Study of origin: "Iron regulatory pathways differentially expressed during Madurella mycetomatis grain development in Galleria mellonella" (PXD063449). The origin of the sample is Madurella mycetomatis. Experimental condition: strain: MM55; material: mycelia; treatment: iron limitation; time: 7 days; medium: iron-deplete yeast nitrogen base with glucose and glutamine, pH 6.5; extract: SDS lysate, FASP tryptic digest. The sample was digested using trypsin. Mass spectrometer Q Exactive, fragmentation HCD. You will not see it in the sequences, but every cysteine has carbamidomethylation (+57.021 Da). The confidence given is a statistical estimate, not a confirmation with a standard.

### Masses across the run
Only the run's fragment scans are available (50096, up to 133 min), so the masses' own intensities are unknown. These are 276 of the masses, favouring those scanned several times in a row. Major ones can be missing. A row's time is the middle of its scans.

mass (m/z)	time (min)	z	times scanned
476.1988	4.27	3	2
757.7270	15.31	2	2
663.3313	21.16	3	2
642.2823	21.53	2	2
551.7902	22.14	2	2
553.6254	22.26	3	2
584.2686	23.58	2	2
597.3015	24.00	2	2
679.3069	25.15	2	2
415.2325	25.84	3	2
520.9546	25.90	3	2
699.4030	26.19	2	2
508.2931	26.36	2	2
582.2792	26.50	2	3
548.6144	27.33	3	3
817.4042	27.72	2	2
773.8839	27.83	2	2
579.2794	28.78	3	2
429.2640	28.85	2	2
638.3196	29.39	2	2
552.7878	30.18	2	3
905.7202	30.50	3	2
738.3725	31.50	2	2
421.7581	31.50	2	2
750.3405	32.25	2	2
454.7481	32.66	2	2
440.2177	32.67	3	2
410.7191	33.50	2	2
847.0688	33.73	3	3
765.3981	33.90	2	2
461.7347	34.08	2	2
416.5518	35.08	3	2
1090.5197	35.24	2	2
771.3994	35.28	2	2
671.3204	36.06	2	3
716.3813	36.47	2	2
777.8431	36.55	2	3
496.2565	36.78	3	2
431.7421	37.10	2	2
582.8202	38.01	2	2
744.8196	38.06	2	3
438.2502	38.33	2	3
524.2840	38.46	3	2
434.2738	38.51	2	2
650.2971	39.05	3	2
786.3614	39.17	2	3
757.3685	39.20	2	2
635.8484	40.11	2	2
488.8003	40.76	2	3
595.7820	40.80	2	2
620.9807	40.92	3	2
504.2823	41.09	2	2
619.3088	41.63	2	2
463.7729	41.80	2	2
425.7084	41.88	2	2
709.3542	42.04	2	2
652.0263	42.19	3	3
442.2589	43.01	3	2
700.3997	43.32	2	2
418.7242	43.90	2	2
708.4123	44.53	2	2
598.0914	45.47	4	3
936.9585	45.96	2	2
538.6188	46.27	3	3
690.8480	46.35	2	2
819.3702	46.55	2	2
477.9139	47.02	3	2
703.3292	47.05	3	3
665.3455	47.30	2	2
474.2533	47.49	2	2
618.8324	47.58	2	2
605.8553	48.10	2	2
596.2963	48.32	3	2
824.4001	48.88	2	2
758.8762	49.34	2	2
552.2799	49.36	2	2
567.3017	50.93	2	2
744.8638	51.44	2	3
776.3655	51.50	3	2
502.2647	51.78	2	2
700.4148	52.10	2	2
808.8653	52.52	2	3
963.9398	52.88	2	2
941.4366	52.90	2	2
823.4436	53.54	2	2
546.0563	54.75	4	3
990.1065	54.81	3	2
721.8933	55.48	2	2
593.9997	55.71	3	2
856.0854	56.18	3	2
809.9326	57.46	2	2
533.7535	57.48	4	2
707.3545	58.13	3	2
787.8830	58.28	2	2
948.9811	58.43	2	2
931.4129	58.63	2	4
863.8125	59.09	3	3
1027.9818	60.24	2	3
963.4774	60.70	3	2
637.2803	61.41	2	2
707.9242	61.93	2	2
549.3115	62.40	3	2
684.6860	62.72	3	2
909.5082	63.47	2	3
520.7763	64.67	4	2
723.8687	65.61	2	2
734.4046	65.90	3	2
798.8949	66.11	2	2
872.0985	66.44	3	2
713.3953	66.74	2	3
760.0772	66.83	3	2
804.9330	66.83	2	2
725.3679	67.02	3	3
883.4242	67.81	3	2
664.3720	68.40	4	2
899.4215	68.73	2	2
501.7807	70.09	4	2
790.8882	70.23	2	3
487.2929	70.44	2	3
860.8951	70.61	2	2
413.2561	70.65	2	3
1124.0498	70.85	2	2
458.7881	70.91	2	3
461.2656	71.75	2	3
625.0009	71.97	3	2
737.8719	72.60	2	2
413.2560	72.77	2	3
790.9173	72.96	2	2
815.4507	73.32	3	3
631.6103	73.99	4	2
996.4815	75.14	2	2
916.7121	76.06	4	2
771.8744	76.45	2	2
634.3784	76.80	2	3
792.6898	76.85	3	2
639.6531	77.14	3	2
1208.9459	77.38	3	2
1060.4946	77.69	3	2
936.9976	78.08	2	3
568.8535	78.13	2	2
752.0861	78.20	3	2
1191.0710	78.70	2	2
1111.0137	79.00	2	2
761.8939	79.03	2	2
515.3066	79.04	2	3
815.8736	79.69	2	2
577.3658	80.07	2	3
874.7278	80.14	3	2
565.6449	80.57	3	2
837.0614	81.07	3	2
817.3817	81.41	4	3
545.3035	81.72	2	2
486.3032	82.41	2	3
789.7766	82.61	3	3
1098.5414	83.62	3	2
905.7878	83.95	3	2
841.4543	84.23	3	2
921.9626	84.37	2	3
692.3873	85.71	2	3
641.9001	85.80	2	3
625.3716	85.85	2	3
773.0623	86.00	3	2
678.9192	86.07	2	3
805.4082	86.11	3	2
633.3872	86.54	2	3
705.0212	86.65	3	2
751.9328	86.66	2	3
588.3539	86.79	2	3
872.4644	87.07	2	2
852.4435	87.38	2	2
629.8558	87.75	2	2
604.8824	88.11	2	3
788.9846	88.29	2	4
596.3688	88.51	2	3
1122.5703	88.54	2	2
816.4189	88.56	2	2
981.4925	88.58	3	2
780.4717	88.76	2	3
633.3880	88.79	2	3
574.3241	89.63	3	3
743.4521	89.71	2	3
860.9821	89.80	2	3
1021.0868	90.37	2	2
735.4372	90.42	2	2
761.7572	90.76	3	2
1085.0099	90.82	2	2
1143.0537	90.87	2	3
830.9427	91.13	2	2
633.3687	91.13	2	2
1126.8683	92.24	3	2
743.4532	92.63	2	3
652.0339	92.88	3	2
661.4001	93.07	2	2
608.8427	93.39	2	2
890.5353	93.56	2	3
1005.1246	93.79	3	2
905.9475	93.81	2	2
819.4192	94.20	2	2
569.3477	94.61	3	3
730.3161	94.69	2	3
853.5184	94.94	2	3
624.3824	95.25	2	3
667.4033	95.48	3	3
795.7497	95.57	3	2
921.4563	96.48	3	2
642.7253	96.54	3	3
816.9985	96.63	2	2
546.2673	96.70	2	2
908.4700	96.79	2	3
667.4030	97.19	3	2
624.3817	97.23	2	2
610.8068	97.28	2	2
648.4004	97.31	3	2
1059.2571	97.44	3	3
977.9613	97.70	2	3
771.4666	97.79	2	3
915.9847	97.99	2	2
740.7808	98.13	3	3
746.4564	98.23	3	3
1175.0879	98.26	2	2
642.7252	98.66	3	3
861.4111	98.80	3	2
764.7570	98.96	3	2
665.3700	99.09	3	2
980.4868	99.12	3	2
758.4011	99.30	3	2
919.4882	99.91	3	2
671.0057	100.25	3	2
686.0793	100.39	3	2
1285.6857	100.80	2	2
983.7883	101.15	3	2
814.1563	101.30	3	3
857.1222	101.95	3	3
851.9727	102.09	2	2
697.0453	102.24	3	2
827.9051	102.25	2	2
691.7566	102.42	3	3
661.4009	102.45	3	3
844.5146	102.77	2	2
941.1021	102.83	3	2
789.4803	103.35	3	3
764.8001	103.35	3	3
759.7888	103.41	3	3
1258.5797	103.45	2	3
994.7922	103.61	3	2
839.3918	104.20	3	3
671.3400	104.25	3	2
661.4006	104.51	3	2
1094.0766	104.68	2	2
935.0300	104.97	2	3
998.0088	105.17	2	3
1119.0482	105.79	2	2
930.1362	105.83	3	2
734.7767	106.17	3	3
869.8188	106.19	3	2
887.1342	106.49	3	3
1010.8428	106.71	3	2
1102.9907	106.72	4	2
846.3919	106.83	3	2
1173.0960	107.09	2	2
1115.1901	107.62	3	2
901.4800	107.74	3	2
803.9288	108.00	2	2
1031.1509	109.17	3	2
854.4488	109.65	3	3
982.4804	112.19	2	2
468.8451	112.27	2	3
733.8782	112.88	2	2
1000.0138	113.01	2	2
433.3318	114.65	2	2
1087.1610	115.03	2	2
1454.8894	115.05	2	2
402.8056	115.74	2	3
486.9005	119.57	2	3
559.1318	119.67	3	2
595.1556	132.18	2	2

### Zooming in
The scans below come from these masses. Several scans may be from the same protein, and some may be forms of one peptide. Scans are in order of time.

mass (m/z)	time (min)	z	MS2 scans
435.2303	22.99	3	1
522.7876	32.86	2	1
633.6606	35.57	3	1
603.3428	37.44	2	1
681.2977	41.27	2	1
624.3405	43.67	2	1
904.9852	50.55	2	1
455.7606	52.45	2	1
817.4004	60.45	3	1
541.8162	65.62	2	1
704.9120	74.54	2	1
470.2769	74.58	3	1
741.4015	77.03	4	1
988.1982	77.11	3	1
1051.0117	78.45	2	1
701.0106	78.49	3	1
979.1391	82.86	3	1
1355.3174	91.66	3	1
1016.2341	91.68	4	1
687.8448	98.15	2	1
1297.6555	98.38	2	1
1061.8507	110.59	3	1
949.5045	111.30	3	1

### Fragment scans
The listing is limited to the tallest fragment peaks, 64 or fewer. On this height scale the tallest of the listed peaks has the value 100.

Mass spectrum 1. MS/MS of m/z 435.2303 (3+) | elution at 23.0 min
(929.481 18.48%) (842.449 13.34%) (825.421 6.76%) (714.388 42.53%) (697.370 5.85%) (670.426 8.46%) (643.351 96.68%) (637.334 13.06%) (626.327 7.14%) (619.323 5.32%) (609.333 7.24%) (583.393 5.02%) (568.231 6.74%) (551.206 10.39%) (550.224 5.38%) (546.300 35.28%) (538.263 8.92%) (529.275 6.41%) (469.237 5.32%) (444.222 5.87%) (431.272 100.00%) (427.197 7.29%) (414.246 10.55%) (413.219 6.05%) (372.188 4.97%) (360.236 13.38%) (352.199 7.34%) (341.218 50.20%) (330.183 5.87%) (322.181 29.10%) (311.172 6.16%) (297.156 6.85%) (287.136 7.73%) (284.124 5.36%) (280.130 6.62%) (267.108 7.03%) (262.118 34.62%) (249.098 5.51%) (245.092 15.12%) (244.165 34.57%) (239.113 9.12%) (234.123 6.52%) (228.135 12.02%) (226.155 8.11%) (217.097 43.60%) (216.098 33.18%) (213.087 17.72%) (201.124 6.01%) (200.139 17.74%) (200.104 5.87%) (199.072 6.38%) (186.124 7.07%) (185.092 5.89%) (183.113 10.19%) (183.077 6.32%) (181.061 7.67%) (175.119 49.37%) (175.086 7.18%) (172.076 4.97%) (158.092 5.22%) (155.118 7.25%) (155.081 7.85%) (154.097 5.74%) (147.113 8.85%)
Assignments:
y1-NH3 158.092
y1 175.119
int(LS-H2O) 183.113
int(PD-CO) 185.092
int(GK) 186.124
int(QA) 200.104
int(NL-CO) 200.139
int(LS) 201.124
int(PD) 213.087
int(SQ) 216.098
int(NL) 228.135
a2 234.123
b2-NH3 245.092
b2 262.118
int(APD) 284.124
int(SQA) 287.136
int(QAP) 297.156
y6²⁺ 322.181
y3 360.236
int(DAGK) 372.188
y8-NH3²⁺ 413.219
y4-NH3 414.246
y4 431.272
b4-H2O 444.222
y5-NH3 529.275
y5 546.300
y6-NH3 626.327
y6 643.351
y7 714.388
y8-NH3 825.421
y8 842.449
y9 929.481
Matches:
* FNLSQAPDAGKR | very strong, 99%

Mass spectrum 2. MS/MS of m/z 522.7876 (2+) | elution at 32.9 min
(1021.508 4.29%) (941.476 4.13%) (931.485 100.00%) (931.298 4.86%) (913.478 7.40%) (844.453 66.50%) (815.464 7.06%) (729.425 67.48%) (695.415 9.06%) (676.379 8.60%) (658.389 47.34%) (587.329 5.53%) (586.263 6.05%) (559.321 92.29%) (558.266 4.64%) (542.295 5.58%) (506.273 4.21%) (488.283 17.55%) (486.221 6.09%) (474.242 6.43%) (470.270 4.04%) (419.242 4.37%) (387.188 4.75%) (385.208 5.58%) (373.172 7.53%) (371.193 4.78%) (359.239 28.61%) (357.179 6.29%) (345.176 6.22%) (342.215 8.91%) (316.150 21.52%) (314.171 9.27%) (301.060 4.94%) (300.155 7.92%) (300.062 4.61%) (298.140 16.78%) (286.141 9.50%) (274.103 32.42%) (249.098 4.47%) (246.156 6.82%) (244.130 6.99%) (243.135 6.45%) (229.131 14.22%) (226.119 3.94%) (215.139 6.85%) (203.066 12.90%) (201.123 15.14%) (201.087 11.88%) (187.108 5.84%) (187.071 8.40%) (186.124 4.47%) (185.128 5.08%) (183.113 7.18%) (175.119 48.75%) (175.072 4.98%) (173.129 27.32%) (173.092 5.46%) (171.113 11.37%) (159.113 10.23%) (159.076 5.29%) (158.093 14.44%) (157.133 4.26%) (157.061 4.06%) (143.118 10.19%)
Assignments:
int(AV-CO) 143.118
int(LA-CO) 157.133
y1-NH3 158.093
int(DA-CO) 159.076
int(AV) 171.113
int(AE-CO) 173.092
a2 173.129
int(SD-CO) 175.072
y1 175.119
b2-H2O 183.113
int(LA) 185.128
int(DA) 187.071
int(AE) 201.087
b2 201.123
int(SD) 203.066
int(EL-CO) 215.139
y2-NH3 229.131
int(EL) 243.135
y2 246.156
int(SDA) 274.103
int(DAV) 286.141
b3-H2O 298.140
int(VAE) 300.155
int(AEL) 314.171
b3 316.150
y3-NH3 342.215
int(DAVA) 357.179
y3 359.239
int(AVAE) 371.193
int(SDAV) 373.172
int(AELA) 385.208
b4 387.188
y4-H2O 470.270
y4 488.283
y5-NH3 542.295
y5 559.321
y6 658.389
y7 729.425
y8 844.453
y9-H2O 913.478
y9 931.485
Matches:
* ISDAVAELAR | very strong, 99%

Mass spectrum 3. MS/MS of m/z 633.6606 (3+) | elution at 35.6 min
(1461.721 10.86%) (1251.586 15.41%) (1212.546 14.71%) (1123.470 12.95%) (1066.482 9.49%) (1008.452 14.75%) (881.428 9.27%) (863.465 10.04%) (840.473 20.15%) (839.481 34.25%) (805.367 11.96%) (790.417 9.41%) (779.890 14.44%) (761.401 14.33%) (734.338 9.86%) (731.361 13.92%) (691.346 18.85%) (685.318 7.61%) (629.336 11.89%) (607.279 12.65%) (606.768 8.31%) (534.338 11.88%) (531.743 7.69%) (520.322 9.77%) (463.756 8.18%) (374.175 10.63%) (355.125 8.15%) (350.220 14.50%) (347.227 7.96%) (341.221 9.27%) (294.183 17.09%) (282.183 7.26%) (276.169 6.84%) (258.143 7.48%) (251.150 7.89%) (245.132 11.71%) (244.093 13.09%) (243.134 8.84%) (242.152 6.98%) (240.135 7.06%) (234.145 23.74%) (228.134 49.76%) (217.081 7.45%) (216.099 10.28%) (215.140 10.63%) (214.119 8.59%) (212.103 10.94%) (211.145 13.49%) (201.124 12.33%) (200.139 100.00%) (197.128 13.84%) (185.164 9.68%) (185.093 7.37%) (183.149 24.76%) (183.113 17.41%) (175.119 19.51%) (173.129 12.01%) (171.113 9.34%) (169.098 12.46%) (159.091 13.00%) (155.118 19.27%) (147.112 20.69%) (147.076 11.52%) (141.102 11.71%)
Assignments:
y1 147.112
a2 200.139
b2 228.134
y2 234.145
b3 341.221
y3 347.227
y13²⁺ 731.361
y14²⁺ 779.890
y9 1008.452
y10 1123.470
y11 1251.586
y13 1461.721
Matches:
* NILPPIKDSQDSEDLSK | very strong, 99%

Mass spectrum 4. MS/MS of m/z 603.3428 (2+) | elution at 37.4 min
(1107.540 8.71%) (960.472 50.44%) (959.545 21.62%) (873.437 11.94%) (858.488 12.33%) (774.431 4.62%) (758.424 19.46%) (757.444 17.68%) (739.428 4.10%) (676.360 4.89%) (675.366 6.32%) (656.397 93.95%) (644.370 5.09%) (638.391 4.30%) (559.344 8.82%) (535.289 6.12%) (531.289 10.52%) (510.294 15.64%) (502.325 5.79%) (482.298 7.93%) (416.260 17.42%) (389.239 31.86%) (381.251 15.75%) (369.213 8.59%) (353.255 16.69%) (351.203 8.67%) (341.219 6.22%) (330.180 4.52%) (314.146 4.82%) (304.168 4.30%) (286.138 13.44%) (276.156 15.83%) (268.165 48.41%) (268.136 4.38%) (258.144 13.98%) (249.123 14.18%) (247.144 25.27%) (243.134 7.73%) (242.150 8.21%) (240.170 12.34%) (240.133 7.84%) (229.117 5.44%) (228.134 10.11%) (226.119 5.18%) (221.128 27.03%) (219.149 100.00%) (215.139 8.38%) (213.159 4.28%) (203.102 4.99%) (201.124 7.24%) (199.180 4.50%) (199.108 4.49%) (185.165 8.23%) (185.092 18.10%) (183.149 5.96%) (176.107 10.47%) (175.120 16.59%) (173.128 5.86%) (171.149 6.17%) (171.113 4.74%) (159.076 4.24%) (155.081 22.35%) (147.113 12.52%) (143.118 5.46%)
Assignments:
int(GI-CO) 143.118
y1 147.113
int(PG) 155.081
int(GI) 171.113
int(TT-H2O) 185.092
int(TP) 199.108
int(TT) 203.102
int(IE-CO) 215.139
a2 219.149
int(FT-CO) 221.128
int(IE) 243.134
b2 247.144
int(FT) 249.123
y2-H2O 258.144
int(PGI) 268.165
y2 276.156
b3-H2O 330.180
int(TPGI) 369.213
int(PGII) 381.251
y3 389.239
y4 502.325
int(PGIIE) 510.294
y5 559.344
y6-H2O 638.391
y6 656.397
y7-H2O 739.428
y7 757.444
y8 858.488
y9 959.545
Matches:
* VFTTTPGIIEK | very strong, 99%

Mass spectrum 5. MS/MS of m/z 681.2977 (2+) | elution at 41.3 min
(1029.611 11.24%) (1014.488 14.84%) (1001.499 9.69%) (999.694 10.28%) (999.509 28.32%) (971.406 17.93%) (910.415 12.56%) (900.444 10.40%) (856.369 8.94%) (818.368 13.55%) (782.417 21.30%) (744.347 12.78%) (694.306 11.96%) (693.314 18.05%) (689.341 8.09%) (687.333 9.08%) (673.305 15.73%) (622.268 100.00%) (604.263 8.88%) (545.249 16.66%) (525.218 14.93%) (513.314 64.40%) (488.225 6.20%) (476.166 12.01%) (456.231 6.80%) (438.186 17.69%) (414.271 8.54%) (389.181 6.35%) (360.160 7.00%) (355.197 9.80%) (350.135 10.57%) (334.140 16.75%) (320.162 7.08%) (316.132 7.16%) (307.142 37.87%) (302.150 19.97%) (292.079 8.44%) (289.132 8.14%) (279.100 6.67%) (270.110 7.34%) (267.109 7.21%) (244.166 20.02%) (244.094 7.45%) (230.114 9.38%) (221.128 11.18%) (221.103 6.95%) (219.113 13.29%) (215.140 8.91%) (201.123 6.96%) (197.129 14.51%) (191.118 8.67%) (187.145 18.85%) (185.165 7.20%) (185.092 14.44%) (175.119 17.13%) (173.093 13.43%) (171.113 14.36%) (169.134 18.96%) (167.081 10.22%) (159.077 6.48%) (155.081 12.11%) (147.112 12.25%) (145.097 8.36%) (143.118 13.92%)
Assignments:
a2 145.097
y1 147.112
b2-H2O 155.081
b2 173.093
y2-H2O 289.132
b3-H2O 302.150
y2 307.142
int(PSM) 316.132
b3 320.162
int(FAD) 334.140
int(ADY) 350.135
y3 438.186
int(PSMC) 476.166
y4 525.218
y5-H2O 604.263
y5 622.268
y6 693.314
y7 856.369
y8 971.406
Matches:
* ATFADYAPSMCK | very strong, 99%

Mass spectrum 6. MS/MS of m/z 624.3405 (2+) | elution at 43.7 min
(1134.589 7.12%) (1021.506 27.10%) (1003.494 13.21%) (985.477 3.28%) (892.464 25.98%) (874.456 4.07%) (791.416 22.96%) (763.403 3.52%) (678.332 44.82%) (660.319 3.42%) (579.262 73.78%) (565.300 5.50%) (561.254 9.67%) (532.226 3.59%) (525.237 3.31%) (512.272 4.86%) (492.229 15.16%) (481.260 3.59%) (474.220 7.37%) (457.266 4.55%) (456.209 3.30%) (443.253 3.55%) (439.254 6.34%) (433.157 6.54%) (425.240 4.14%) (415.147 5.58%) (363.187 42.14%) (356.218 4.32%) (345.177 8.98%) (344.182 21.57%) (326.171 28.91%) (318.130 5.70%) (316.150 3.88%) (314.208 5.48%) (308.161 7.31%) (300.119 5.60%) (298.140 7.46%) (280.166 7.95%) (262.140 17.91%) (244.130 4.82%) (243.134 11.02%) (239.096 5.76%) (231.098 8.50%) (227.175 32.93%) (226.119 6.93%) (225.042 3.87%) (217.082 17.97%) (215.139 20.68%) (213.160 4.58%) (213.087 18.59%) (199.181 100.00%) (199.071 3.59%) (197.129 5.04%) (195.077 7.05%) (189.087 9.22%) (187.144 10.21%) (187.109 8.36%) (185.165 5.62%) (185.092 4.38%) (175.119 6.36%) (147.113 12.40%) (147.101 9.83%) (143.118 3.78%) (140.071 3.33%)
Assignments:
y1 147.113
int(LV-CO) 185.165
int(VS) 187.109
int(TL-CO) 187.144
int(SE-CO) 189.087
int(TL-H2O) 197.129
int(SE-H2O) 199.071
a2 199.181
int(ET-H2O) 213.087
int(LV) 213.160
int(TL) 215.139
int(SE) 217.082
b2 227.175
int(ET) 231.098
int(LE) 243.134
y2-H2O 244.130
y2 262.140
int(VSE-H2O) 298.140
int(SET-H2O) 300.119
int(TLV) 314.208
int(VSE) 316.150
int(SET) 318.130
int(LET-H2O) 326.171
int(LET) 344.182
y3-H2O 345.177
b3 356.218
y3 363.187
int(SETD) 433.157
b4-H2O 439.254
int(ETLV) 443.253
b4 457.266
y4-H2O 474.220
y4 492.229
y5-H2O 561.254
y5 579.262
y6-H2O 660.319
y6 678.332
y7 791.416
y8-H2O 874.456
y8 892.464
y9-H2O 1003.494
y9 1021.506
y10 1134.589
Matches:
* LLETLVSETDK | very strong, 99%

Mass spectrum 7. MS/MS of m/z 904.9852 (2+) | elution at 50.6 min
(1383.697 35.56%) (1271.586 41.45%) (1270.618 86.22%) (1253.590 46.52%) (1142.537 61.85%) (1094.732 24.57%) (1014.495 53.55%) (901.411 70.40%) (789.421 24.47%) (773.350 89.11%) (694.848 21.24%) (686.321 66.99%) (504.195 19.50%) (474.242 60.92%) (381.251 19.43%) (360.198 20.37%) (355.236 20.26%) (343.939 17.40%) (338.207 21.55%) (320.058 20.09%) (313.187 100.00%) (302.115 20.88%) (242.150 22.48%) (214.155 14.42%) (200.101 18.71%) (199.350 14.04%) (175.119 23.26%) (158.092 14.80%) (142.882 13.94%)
Assignments:
y1-NH3 158.092
y1 175.119
int(AQ) 200.101
int(QL-CO) 214.155
int(QL) 242.150
b3 313.187
int(QLL) 355.236
y3 360.198
y4 474.242
y6 686.321
y7 773.350
y8 901.411
y9 1014.495
y11-NH3 1253.590
y11 1270.618
y12 1383.697
Matches:
* LAQLLQQLQSPDNNAR | very strong, 99%

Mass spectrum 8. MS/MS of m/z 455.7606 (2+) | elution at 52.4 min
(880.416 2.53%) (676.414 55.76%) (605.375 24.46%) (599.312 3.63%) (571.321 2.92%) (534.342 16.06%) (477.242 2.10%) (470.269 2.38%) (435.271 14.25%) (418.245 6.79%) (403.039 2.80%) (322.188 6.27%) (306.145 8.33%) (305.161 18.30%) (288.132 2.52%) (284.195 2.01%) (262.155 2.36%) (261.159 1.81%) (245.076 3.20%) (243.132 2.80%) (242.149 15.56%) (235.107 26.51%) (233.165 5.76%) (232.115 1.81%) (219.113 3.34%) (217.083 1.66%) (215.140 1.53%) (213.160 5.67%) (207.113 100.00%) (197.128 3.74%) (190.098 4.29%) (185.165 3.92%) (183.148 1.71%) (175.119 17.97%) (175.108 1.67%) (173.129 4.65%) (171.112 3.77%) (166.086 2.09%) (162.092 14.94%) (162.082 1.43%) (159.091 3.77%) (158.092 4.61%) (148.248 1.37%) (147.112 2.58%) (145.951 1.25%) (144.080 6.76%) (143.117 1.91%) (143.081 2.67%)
Assignments:
int(AA) 143.081
int(AV-CO) 143.117
y1-NH3 158.092
int(AV) 171.112
y1 175.119
int(VI-CO) 185.165
a2 207.113
int(VI) 213.160
int(FA) 219.113
int(IF-CO) 233.165
b2 235.107
int(AAV) 242.149
int(IF) 261.159
int(AVI) 284.195
b3-H2O 288.132
y2-NH3 305.161
b3 306.145
y2 322.188
y3-NH3 418.245
y3 435.271
y4 534.342
b6-H2O 571.321
y5 605.375
y6 676.414
Matches:
* SFAAVIFR | very strong, 99%

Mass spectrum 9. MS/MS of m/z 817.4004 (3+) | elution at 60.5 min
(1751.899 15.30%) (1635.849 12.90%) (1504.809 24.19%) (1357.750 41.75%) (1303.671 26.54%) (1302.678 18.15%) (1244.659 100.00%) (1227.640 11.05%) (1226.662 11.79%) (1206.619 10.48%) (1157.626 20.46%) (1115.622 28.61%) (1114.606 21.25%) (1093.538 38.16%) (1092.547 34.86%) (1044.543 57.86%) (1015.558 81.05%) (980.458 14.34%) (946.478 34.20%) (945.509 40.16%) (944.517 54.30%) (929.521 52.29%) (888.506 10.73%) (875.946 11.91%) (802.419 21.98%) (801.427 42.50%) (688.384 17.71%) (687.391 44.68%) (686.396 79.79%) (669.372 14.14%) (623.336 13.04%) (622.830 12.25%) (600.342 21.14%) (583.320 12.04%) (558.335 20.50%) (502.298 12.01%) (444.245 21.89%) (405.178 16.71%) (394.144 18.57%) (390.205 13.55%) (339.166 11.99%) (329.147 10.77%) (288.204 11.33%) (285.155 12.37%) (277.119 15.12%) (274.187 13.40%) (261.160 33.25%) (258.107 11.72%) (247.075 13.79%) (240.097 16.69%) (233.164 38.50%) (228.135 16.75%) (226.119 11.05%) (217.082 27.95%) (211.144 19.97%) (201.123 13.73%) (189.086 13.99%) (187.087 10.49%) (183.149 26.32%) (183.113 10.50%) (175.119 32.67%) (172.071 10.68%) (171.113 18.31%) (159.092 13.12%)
Assignments:
b2 171.113
y1 175.119
b3 285.155
y2 288.204
int(DNV) 329.147
int(DMF) 394.144
int(SLDK) 444.245
y5 558.335
y11²⁺ 622.830
y11²⁺ isotope 623.336
y6-NH3 669.372
y6 686.396
y7 801.427
y15²⁺ 875.946
y8 929.521
y9 1044.543
y10 1157.626
y11-H2O 1226.662
y11-NH3 1227.640
y11 1244.659
y12 1357.750
y13 1504.809
y14 1635.849
Matches:
* IGNSDNVDMFISLDKDQGNVIR | very strong, 99%

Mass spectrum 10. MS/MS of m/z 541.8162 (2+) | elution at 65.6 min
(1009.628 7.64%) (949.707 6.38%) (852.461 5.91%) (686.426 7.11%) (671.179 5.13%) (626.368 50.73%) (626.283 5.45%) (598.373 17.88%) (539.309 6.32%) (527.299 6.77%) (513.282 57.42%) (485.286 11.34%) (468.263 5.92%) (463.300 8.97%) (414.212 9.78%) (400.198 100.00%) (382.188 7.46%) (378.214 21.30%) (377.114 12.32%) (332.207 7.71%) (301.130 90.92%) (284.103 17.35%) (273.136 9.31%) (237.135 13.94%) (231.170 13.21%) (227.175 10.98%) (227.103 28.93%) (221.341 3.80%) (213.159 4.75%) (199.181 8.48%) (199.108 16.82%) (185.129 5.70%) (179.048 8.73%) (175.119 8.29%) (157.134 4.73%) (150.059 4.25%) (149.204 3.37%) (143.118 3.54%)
Assignments:
int(PE-CO) 199.108
int(LL-CO) 199.181
y2-H2O 213.159
int(PE) 227.103
int(LL) 227.175
y2 231.170
int(HV) 237.135
a2 273.136
b2 301.130
b3-H2O 382.188
b3 400.198
int(HVLL) 463.300
a4 485.286
b4 513.282
a5 598.373
b5 626.368
b7 852.461
Matches:
* YHVLLPEVL | very strong, 99%

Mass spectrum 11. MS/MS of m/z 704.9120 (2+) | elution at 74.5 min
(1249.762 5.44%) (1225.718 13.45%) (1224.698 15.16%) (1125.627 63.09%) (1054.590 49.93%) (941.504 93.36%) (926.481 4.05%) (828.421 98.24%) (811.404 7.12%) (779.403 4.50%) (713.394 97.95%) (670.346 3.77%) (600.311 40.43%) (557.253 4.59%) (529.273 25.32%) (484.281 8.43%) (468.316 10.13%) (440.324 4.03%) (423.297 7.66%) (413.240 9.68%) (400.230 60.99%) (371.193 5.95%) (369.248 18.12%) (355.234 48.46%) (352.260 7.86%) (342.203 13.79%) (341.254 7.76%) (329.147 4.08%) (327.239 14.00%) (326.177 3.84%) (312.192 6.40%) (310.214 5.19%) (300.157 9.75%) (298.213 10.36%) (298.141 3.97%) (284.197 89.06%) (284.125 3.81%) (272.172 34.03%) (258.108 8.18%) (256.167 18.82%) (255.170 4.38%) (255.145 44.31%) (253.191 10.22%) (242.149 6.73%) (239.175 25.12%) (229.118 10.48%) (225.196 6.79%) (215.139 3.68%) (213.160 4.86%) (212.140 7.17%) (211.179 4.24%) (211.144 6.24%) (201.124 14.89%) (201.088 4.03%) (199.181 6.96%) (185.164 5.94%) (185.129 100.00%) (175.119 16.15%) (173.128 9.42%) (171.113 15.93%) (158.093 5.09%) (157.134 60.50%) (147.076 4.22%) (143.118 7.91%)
Assignments:
int(VA-CO) 143.118
a2 157.134
y1-NH3 158.093
int(VA) 171.113
y1 175.119
b2 185.129
int(LV-CO) 185.164
int(AE) 201.088
int(ID-CO) 201.124
int(LV) 213.160
int(ID) 229.118
y2-NH3 255.145
int(AEG) 258.108
y2 272.172
b3 284.197
int(ALI) 298.213
int(DLA) 300.157
a4 327.239
int(AEGA) 329.147
int(LID) 342.203
b4 355.234
int(LAEG) 371.193
y4 400.230
int(ALID) 413.240
a5 440.324
b5 468.316
y5 529.273
y6 600.311
y7 713.394
y8 828.421
y9 941.504
y10 1054.590
y11 1125.627
y12 1224.698
Matches:
* ALVALIDLAEGAPR | very strong, 99%

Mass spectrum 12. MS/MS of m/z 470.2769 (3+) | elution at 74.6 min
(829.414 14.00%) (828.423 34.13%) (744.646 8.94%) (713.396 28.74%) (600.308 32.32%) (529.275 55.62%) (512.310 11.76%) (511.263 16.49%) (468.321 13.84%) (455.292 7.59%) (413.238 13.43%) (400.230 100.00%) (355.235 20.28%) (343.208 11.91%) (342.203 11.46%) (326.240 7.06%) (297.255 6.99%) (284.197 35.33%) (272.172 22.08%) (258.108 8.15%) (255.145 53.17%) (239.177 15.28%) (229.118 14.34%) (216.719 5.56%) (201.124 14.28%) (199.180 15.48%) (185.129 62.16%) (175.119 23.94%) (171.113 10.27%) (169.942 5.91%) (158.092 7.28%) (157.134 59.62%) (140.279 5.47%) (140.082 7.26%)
The same neutral mass as scan 11, in a different charge state and at about the same time. The peaks in common include that scan's b5, y1, y2, y4, y5, y6, y7 and y8.
Assignments:
a2 157.134
y1-NH3 158.092
int(VA) 171.113
y1 175.119
b2 185.129
int(ID-CO) 201.124
int(ID) 229.118
y2-NH3 255.145
int(AEG) 258.108
y2 272.172
b3 284.197
int(LID) 342.203
y3 343.208
b4 355.235
y4 400.230
int(ALID) 413.238
b5 468.321
y5-H2O 511.263
y5 529.275
y6 600.308
y7 713.396
y8 828.423
Matches:
* ALVALIDLAEGAPR | very strong, 99%

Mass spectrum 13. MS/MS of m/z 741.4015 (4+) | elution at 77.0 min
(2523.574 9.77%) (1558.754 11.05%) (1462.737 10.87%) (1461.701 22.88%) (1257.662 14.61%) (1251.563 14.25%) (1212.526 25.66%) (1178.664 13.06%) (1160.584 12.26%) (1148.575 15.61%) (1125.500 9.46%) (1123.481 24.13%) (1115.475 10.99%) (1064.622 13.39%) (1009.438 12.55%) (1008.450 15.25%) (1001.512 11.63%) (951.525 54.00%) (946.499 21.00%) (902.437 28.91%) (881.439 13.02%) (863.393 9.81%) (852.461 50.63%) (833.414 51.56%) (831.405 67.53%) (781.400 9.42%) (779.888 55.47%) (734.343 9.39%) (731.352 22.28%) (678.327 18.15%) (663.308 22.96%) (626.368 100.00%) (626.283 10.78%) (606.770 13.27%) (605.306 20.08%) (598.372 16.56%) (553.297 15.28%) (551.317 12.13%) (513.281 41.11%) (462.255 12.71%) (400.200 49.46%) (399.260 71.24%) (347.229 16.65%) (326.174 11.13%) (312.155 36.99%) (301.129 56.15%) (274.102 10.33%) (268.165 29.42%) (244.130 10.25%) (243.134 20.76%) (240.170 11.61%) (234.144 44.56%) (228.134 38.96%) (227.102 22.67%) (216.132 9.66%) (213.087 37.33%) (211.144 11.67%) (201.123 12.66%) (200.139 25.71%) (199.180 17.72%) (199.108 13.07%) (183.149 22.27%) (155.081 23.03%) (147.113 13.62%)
Relative to scan 3, this peptide measures about 1063.62 Da heavier. The peaks in common include scan 3's y2, y3, y9, y10, y11, y13, y13²⁺ and y14²⁺.
Assignments:
y1 147.113
int(LP-CO) 183.149
int(PE-CO) 199.108
int(LN-CO) 200.139
int(LS) 201.123
int(LP) 211.144
y2-H2O 216.132
int(PE) 227.102
int(LN) 228.134
y2 234.144
int(KD) 244.130
b2 301.129
y3 347.229
b3 400.200
y4 462.255
b4 513.281
int(PPIKD) 551.317
int(PEVLN) 553.297
a5 598.372
y11²⁺ 626.283
b5 626.368
y6 678.327
y13²⁺ 731.352
y14²⁺ 779.888
b7 852.461
b8 951.525
y9 1008.450
b9 1064.622
y10 1123.481
y21-NH3²⁺ 1160.584
b10 1178.664
y11 1251.563
y13 1461.701
y14 1558.754
Matches:
* YHVLLPEVLNILPPIKDSQDSEDLSK | very strong, 99%

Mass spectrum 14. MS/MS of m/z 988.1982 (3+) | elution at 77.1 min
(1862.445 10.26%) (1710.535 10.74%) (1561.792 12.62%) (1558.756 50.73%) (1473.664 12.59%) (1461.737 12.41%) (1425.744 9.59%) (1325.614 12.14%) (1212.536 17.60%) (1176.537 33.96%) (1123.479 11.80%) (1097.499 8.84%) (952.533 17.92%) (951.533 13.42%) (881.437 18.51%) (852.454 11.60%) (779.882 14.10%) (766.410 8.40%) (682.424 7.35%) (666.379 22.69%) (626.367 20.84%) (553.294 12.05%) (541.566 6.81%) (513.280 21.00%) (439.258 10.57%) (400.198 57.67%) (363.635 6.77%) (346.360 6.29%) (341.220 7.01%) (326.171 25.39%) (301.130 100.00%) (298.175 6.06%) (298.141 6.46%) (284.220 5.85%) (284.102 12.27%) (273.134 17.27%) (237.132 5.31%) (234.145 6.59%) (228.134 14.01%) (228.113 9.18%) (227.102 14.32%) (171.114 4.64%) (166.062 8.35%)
Same neutral mass as scan 13, in a different charge state and at about the same time. Recurring here: that scan's b4, b5, b7, b8, y2, y10, y14 and y14²⁺.
Assignments:
int(PE) 227.102
int(LN) 228.134
y2 234.145
a2 273.134
b2 301.130
int(PEV) 326.171
int(LNI) 341.220
b3 400.198
int(LPEV) 439.258
b4 513.280
int(PEVLN) 553.294
b5 626.367
int(PEVLNI) 666.379
y14²⁺ 779.882
b7 852.454
b8 951.533
y10 1123.479
y14 1558.756
Matches:
* YHVLLPEVLNILPPIKDSQDSEDLSK | strong, 90%

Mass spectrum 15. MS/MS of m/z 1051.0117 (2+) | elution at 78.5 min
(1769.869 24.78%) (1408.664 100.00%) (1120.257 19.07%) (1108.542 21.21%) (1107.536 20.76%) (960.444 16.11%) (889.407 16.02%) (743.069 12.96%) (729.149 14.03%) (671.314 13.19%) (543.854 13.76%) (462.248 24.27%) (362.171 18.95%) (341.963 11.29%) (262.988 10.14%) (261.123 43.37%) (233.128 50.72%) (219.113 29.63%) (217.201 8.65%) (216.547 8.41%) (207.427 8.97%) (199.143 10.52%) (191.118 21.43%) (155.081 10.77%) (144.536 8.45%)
Assignments:
int(PG) 155.081
a2 191.118
b2 219.113
int(PY-CO) 233.128
int(PY) 261.123
int(PYT) 362.171
y4 462.248
y6-NH3 671.314
y8 889.407
y9 960.444
y10 1107.536
y10 isotope 1108.542
y13 1408.664
Matches:
* AFIPYTPGFFANSPEGMVR | strong, 90%

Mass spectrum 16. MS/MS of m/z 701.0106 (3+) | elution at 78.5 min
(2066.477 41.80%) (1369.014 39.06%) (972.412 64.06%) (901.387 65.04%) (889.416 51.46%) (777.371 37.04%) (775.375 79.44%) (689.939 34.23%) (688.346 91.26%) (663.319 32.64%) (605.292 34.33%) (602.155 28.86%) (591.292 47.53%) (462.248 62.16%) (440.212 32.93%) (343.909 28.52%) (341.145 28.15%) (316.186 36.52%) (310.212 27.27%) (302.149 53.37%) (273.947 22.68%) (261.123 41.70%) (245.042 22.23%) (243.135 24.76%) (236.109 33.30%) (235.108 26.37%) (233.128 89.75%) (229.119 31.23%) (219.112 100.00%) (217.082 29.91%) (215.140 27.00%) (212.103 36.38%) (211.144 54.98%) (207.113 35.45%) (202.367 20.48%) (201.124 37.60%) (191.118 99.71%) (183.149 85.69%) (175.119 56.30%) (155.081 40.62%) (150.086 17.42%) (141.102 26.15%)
Same neutral mass as scan 15, in a different charge state and at about the same time. Recurring here: scan 15's b2, y4 and y8.
Assignments:
y1 175.119
a2 191.118
b2 219.112
int(PGF) 302.149
y4 462.248
y5 591.292
y6 688.346
y7 775.375
y8 889.416
Matches:
* AFIPYTPGFFANSPEGMVR | strong, 90%

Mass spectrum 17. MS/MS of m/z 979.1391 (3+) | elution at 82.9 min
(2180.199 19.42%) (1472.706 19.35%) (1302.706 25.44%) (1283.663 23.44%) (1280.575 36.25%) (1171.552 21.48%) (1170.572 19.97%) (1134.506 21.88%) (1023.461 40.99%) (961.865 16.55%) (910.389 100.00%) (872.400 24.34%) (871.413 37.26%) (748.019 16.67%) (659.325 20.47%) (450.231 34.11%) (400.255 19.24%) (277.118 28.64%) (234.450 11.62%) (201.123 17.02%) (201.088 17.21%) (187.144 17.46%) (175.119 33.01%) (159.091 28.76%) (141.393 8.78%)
Assignments:
W immonium 159.091
y1 175.119
int(AE) 201.088
y4 450.231
b5 659.325
b7 871.413
y9 910.389
y11-NH3 1134.506
b9 1170.572
y12 1280.575
b10 1283.663
Matches:
* WTSQRPDWLLMGLAEQIGNSSDSSTR | strong, 90%

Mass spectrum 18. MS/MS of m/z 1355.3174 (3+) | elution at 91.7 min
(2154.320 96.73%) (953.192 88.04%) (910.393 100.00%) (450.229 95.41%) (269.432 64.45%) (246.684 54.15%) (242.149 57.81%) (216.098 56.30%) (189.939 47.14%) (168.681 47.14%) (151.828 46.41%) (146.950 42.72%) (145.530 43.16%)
Assignments:
b2 216.098
int(GLA) 242.149
y4 450.229
y9 910.393
Matches:
* SQAEEVLQNQWTSQRPDWLLMGLAEQIGNSSDSSTR at M+2 | weak, 60%
* something unlisted | weak, 40%

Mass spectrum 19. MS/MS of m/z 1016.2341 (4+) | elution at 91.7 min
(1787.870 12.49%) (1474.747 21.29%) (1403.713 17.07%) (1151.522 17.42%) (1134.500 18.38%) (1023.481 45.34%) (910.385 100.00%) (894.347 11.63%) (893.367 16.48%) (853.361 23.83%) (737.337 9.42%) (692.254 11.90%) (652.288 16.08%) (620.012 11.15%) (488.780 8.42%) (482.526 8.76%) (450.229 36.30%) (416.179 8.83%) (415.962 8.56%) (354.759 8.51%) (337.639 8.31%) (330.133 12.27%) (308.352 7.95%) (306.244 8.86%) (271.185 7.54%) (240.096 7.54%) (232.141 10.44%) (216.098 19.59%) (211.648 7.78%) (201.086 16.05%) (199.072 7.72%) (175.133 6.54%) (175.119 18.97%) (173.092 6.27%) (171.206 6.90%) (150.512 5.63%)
Compared with scan 17, the neutral mass is about 1126.51 Da heavier. Shared peaks include that scan's y1, y4 and y9.
Assignments:
int(AE-CO) 173.092
y1 175.119
b2-NH3 199.072
int(AE) 201.086
b2 216.098
b4 416.179
y4 450.229
y6 652.288
y8 853.361
y9-NH3 893.367
y9 910.385
y10 1023.481
y11-NH3 1134.500
y11 1151.522
Matches:
* SQAEEVLQNQWTSQRPDWLLMGLAEQIGNSSDSSTR | strong, 90%

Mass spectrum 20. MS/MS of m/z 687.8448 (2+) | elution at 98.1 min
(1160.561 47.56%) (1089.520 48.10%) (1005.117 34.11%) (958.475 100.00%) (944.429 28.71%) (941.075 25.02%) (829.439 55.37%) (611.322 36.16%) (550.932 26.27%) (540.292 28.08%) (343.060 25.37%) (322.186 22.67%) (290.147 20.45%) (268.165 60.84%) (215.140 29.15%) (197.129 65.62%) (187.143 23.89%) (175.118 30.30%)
Assignments:
y1 175.118
a2 187.143
b2-H2O 197.129
b2 215.140
b3-H2O 268.165
int(AFA) 290.147
y2 322.186
y4 540.292
y5 611.322
y7 829.439
y8 958.475
y9 1089.520
y10 1160.561
Matches:
* LTAMEAFAAFFR | very strong, 99%

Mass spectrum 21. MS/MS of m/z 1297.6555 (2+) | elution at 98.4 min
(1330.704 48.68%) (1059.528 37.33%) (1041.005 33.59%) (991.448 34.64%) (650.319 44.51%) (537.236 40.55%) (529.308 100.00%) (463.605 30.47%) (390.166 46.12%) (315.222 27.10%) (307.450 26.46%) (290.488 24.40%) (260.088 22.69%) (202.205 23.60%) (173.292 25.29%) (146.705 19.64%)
Assignments:
b3 260.088
int(PYE) 390.166
y5 529.308
int(PYEF) 537.236
int(PYEFL) 650.319
y11 1059.528
y14 1330.704
Matches:
* SGDEIPYEFLIVATGSTVADGLPSR | weak, 60%
* something unlisted | weak, 40%

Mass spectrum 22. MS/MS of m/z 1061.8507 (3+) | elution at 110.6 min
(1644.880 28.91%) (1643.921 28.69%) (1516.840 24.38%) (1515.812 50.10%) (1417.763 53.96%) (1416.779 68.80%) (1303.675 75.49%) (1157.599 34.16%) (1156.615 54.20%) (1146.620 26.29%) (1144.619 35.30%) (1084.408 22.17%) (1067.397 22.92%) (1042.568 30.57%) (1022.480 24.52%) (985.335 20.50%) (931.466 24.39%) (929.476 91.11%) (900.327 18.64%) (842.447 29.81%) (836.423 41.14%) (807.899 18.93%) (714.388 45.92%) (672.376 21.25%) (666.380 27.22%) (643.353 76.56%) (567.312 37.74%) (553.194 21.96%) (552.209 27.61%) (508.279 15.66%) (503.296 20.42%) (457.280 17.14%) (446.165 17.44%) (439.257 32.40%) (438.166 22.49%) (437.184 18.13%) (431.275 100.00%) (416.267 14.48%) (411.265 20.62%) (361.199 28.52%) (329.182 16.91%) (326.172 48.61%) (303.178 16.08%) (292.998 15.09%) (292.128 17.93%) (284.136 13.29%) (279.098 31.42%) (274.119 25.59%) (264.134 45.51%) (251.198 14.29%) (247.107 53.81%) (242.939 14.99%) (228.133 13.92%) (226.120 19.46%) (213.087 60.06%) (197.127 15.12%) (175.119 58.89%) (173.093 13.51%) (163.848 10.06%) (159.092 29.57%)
Relative to scan 1, the neutral mass is about 1879.86 Da heavier. Recurring here: that scan's y1, y4, y6, y7, y8 and y9.
Assignments:
W immonium 159.092
y1 175.119
int(PD) 213.087
int(QV) 228.133
a2 264.134
b2-H2O 274.119
int(YD) 279.098
b2 292.128
int(PDL) 326.172
int(LSQ) 329.182
y4 431.275
b3-H2O 437.184
b3-NH3 438.166
int(PDLL) 439.257
int(DGSW) 446.165
b4-H2O 552.209
b4-NH3 553.194
int(PDLLQ) 567.312
y6 643.353
int(PDLLQV) 666.380
y7 714.388
y8 842.447
y9 929.476
y10 1042.568
b9-H2O 1084.408
y11 1156.615
y12 1303.675
y13 1416.779
y14 1515.812
Matches:
* QYYDSDGSWPDLLQVLFNLSQAPDAGKR | strong, 90%

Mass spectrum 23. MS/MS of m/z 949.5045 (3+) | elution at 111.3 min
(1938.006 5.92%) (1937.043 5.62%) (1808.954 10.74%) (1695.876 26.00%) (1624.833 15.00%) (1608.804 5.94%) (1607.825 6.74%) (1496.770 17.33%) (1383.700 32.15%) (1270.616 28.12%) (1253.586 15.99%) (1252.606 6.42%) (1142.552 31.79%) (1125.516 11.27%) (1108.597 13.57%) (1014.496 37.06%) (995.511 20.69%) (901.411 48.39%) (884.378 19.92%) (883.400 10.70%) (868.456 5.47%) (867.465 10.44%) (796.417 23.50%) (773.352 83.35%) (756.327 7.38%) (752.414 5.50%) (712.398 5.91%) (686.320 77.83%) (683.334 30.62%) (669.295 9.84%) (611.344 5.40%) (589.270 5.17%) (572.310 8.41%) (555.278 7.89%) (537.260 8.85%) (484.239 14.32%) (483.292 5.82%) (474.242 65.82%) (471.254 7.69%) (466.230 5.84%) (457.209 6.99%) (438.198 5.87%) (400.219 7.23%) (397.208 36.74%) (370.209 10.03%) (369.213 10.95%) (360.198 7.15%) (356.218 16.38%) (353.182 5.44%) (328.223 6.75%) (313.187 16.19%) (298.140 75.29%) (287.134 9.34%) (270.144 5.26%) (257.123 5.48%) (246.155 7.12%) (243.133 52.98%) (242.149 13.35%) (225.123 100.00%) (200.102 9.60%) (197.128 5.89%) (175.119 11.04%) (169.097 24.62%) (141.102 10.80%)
Compared with scan 7, the neutral mass is about 1037.54 Da heavier. Recurring here: scan 7's y3, y4, y6, y7, y8, y9, y11 and y12.
Assignments:
int(PA-CO) 141.102
int(PA) 169.097
y1 175.119
int(AQ) 200.102
b2-H2O 225.123
int(QL) 242.149
b2 243.133
y2 246.155
int(QQ) 257.123
int(SAQ) 287.134
int(PAE) 298.140
int(AQL) 313.187
a3 328.223
b3 356.218
y3 360.198
int(LQQ) 370.209
int(PAEV) 397.208
int(SAQL) 400.219
y4 474.242
int(QLLQ) 483.292
int(PAEVS) 484.239
int(PAEVSA) 555.278
y5 589.270
y6-NH3 669.295
y6 686.320
b7 752.414
y7-NH3 756.327
y7 773.352
y8-H2O 883.400
y8-NH3 884.378
y8 901.411
y9 1014.496
y10-NH3 1125.516
y10 1142.552
y11-H2O 1252.606
y11-NH3 1253.586
y11 1270.616
y12 1383.700
y13 1496.770
y14-NH3 1607.825
y14 1624.833
y15 1695.876
y16 1808.954
Matches:
* [+42.0106]-SLLPAEVSAQLAQLLQQLQSPDNNAR | very strong, 99%

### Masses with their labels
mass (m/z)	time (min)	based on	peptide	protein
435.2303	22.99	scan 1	FNLSQAPDAGKR	Importin subunit beta-3 (A0A175VUR9)
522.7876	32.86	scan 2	ISDAVAELAR	Importin subunit beta-3 (A0A175VUR9)
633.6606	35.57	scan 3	NILPPIKDSQDSEDLSK	Importin subunit beta-3 (A0A175VUR9)
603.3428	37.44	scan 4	VFTTTPGIIEK	Importin subunit beta-3 (A0A175VUR9)
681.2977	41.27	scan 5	ATFADYAPSMCK	Importin subunit beta-3 (A0A175VUR9)
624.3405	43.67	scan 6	LLETLVSETDK	Importin subunit beta-3 (A0A175VUR9)
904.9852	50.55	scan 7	LAQLLQQLQSPDNNAR	Importin subunit beta-3 (A0A175VUR9)
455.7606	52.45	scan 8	SFAAVIFR	Importin subunit beta-3 (A0A175VUR9)
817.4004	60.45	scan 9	IGNSDNVDMFISLDKDQGNVIR	Importin subunit beta-3 (A0A175VUR9)
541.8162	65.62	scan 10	YHVLLPEVL	Importin subunit beta-3 (A0A175VUR9)
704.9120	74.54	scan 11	ALVALIDLAEGAPR	Importin subunit beta-3 (A0A175VUR9)
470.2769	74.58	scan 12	ALVALIDLAEGAPR	Importin subunit beta-3 (A0A175VUR9)
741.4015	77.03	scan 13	YHVLLPEVLNILPPIKDSQDSEDLSK	Importin subunit beta-3 (A0A175VUR9)
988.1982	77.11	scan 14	YHVLLPEVLNILPPIKDSQDSEDLSK	Importin subunit beta-3 (A0A175VUR9)
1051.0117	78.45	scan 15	AFIPYTPGFFANSPEGMVR	Apoptosis-inducing factor 2 (A0A175VRE1)
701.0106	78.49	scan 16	AFIPYTPGFFANSPEGMVR	Apoptosis-inducing factor 2 (A0A175VRE1)
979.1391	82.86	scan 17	WTSQRPDWLLMGLAEQIGNSSDSSTR	Importin subunit beta-3 (A0A175VUR9)
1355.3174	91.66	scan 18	SQAEEVLQNQWTSQRPDWLLMGLAEQIGNSSDSSTR at M+2 (uncertain)	Importin subunit beta-3 (A0A175VUR9), if the peptide is right
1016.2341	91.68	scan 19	SQAEEVLQNQWTSQRPDWLLMGLAEQIGNSSDSSTR	Importin subunit beta-3 (A0A175VUR9)
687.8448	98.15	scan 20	LTAMEAFAAFFR	Importin subunit beta-3 (A0A175VUR9)
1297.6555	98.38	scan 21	SGDEIPYEFLIVATGSTVADGLPSR (uncertain)	Apoptosis-inducing factor 2 (A0A175VRE1), if the peptide is right
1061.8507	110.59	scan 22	QYYDSDGSWPDLLQVLFNLSQAPDAGKR	Importin subunit beta-3 (A0A175VUR9)
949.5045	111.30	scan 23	[+42.0106]-SLLPAEVSAQLAQLLQQLQSPDNNAR	Importin subunit beta-3 (A0A175VUR9)

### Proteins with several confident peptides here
- Scans 1, 2, 3, 4, 5, 6, 7, 8, 9, 10, 11, 12, 13, 14, 17, 19, 20, 22 and 23: 17 peptides of Importin subunit beta-3 (MMYC01_207965, A0A175VUR9). These scans cover residues 2-71, 80-101, 104-114, 120-157, 163-173, 196-207, 217-256 and 291-302 of its 1097 residues. Scan 18 may belong here too.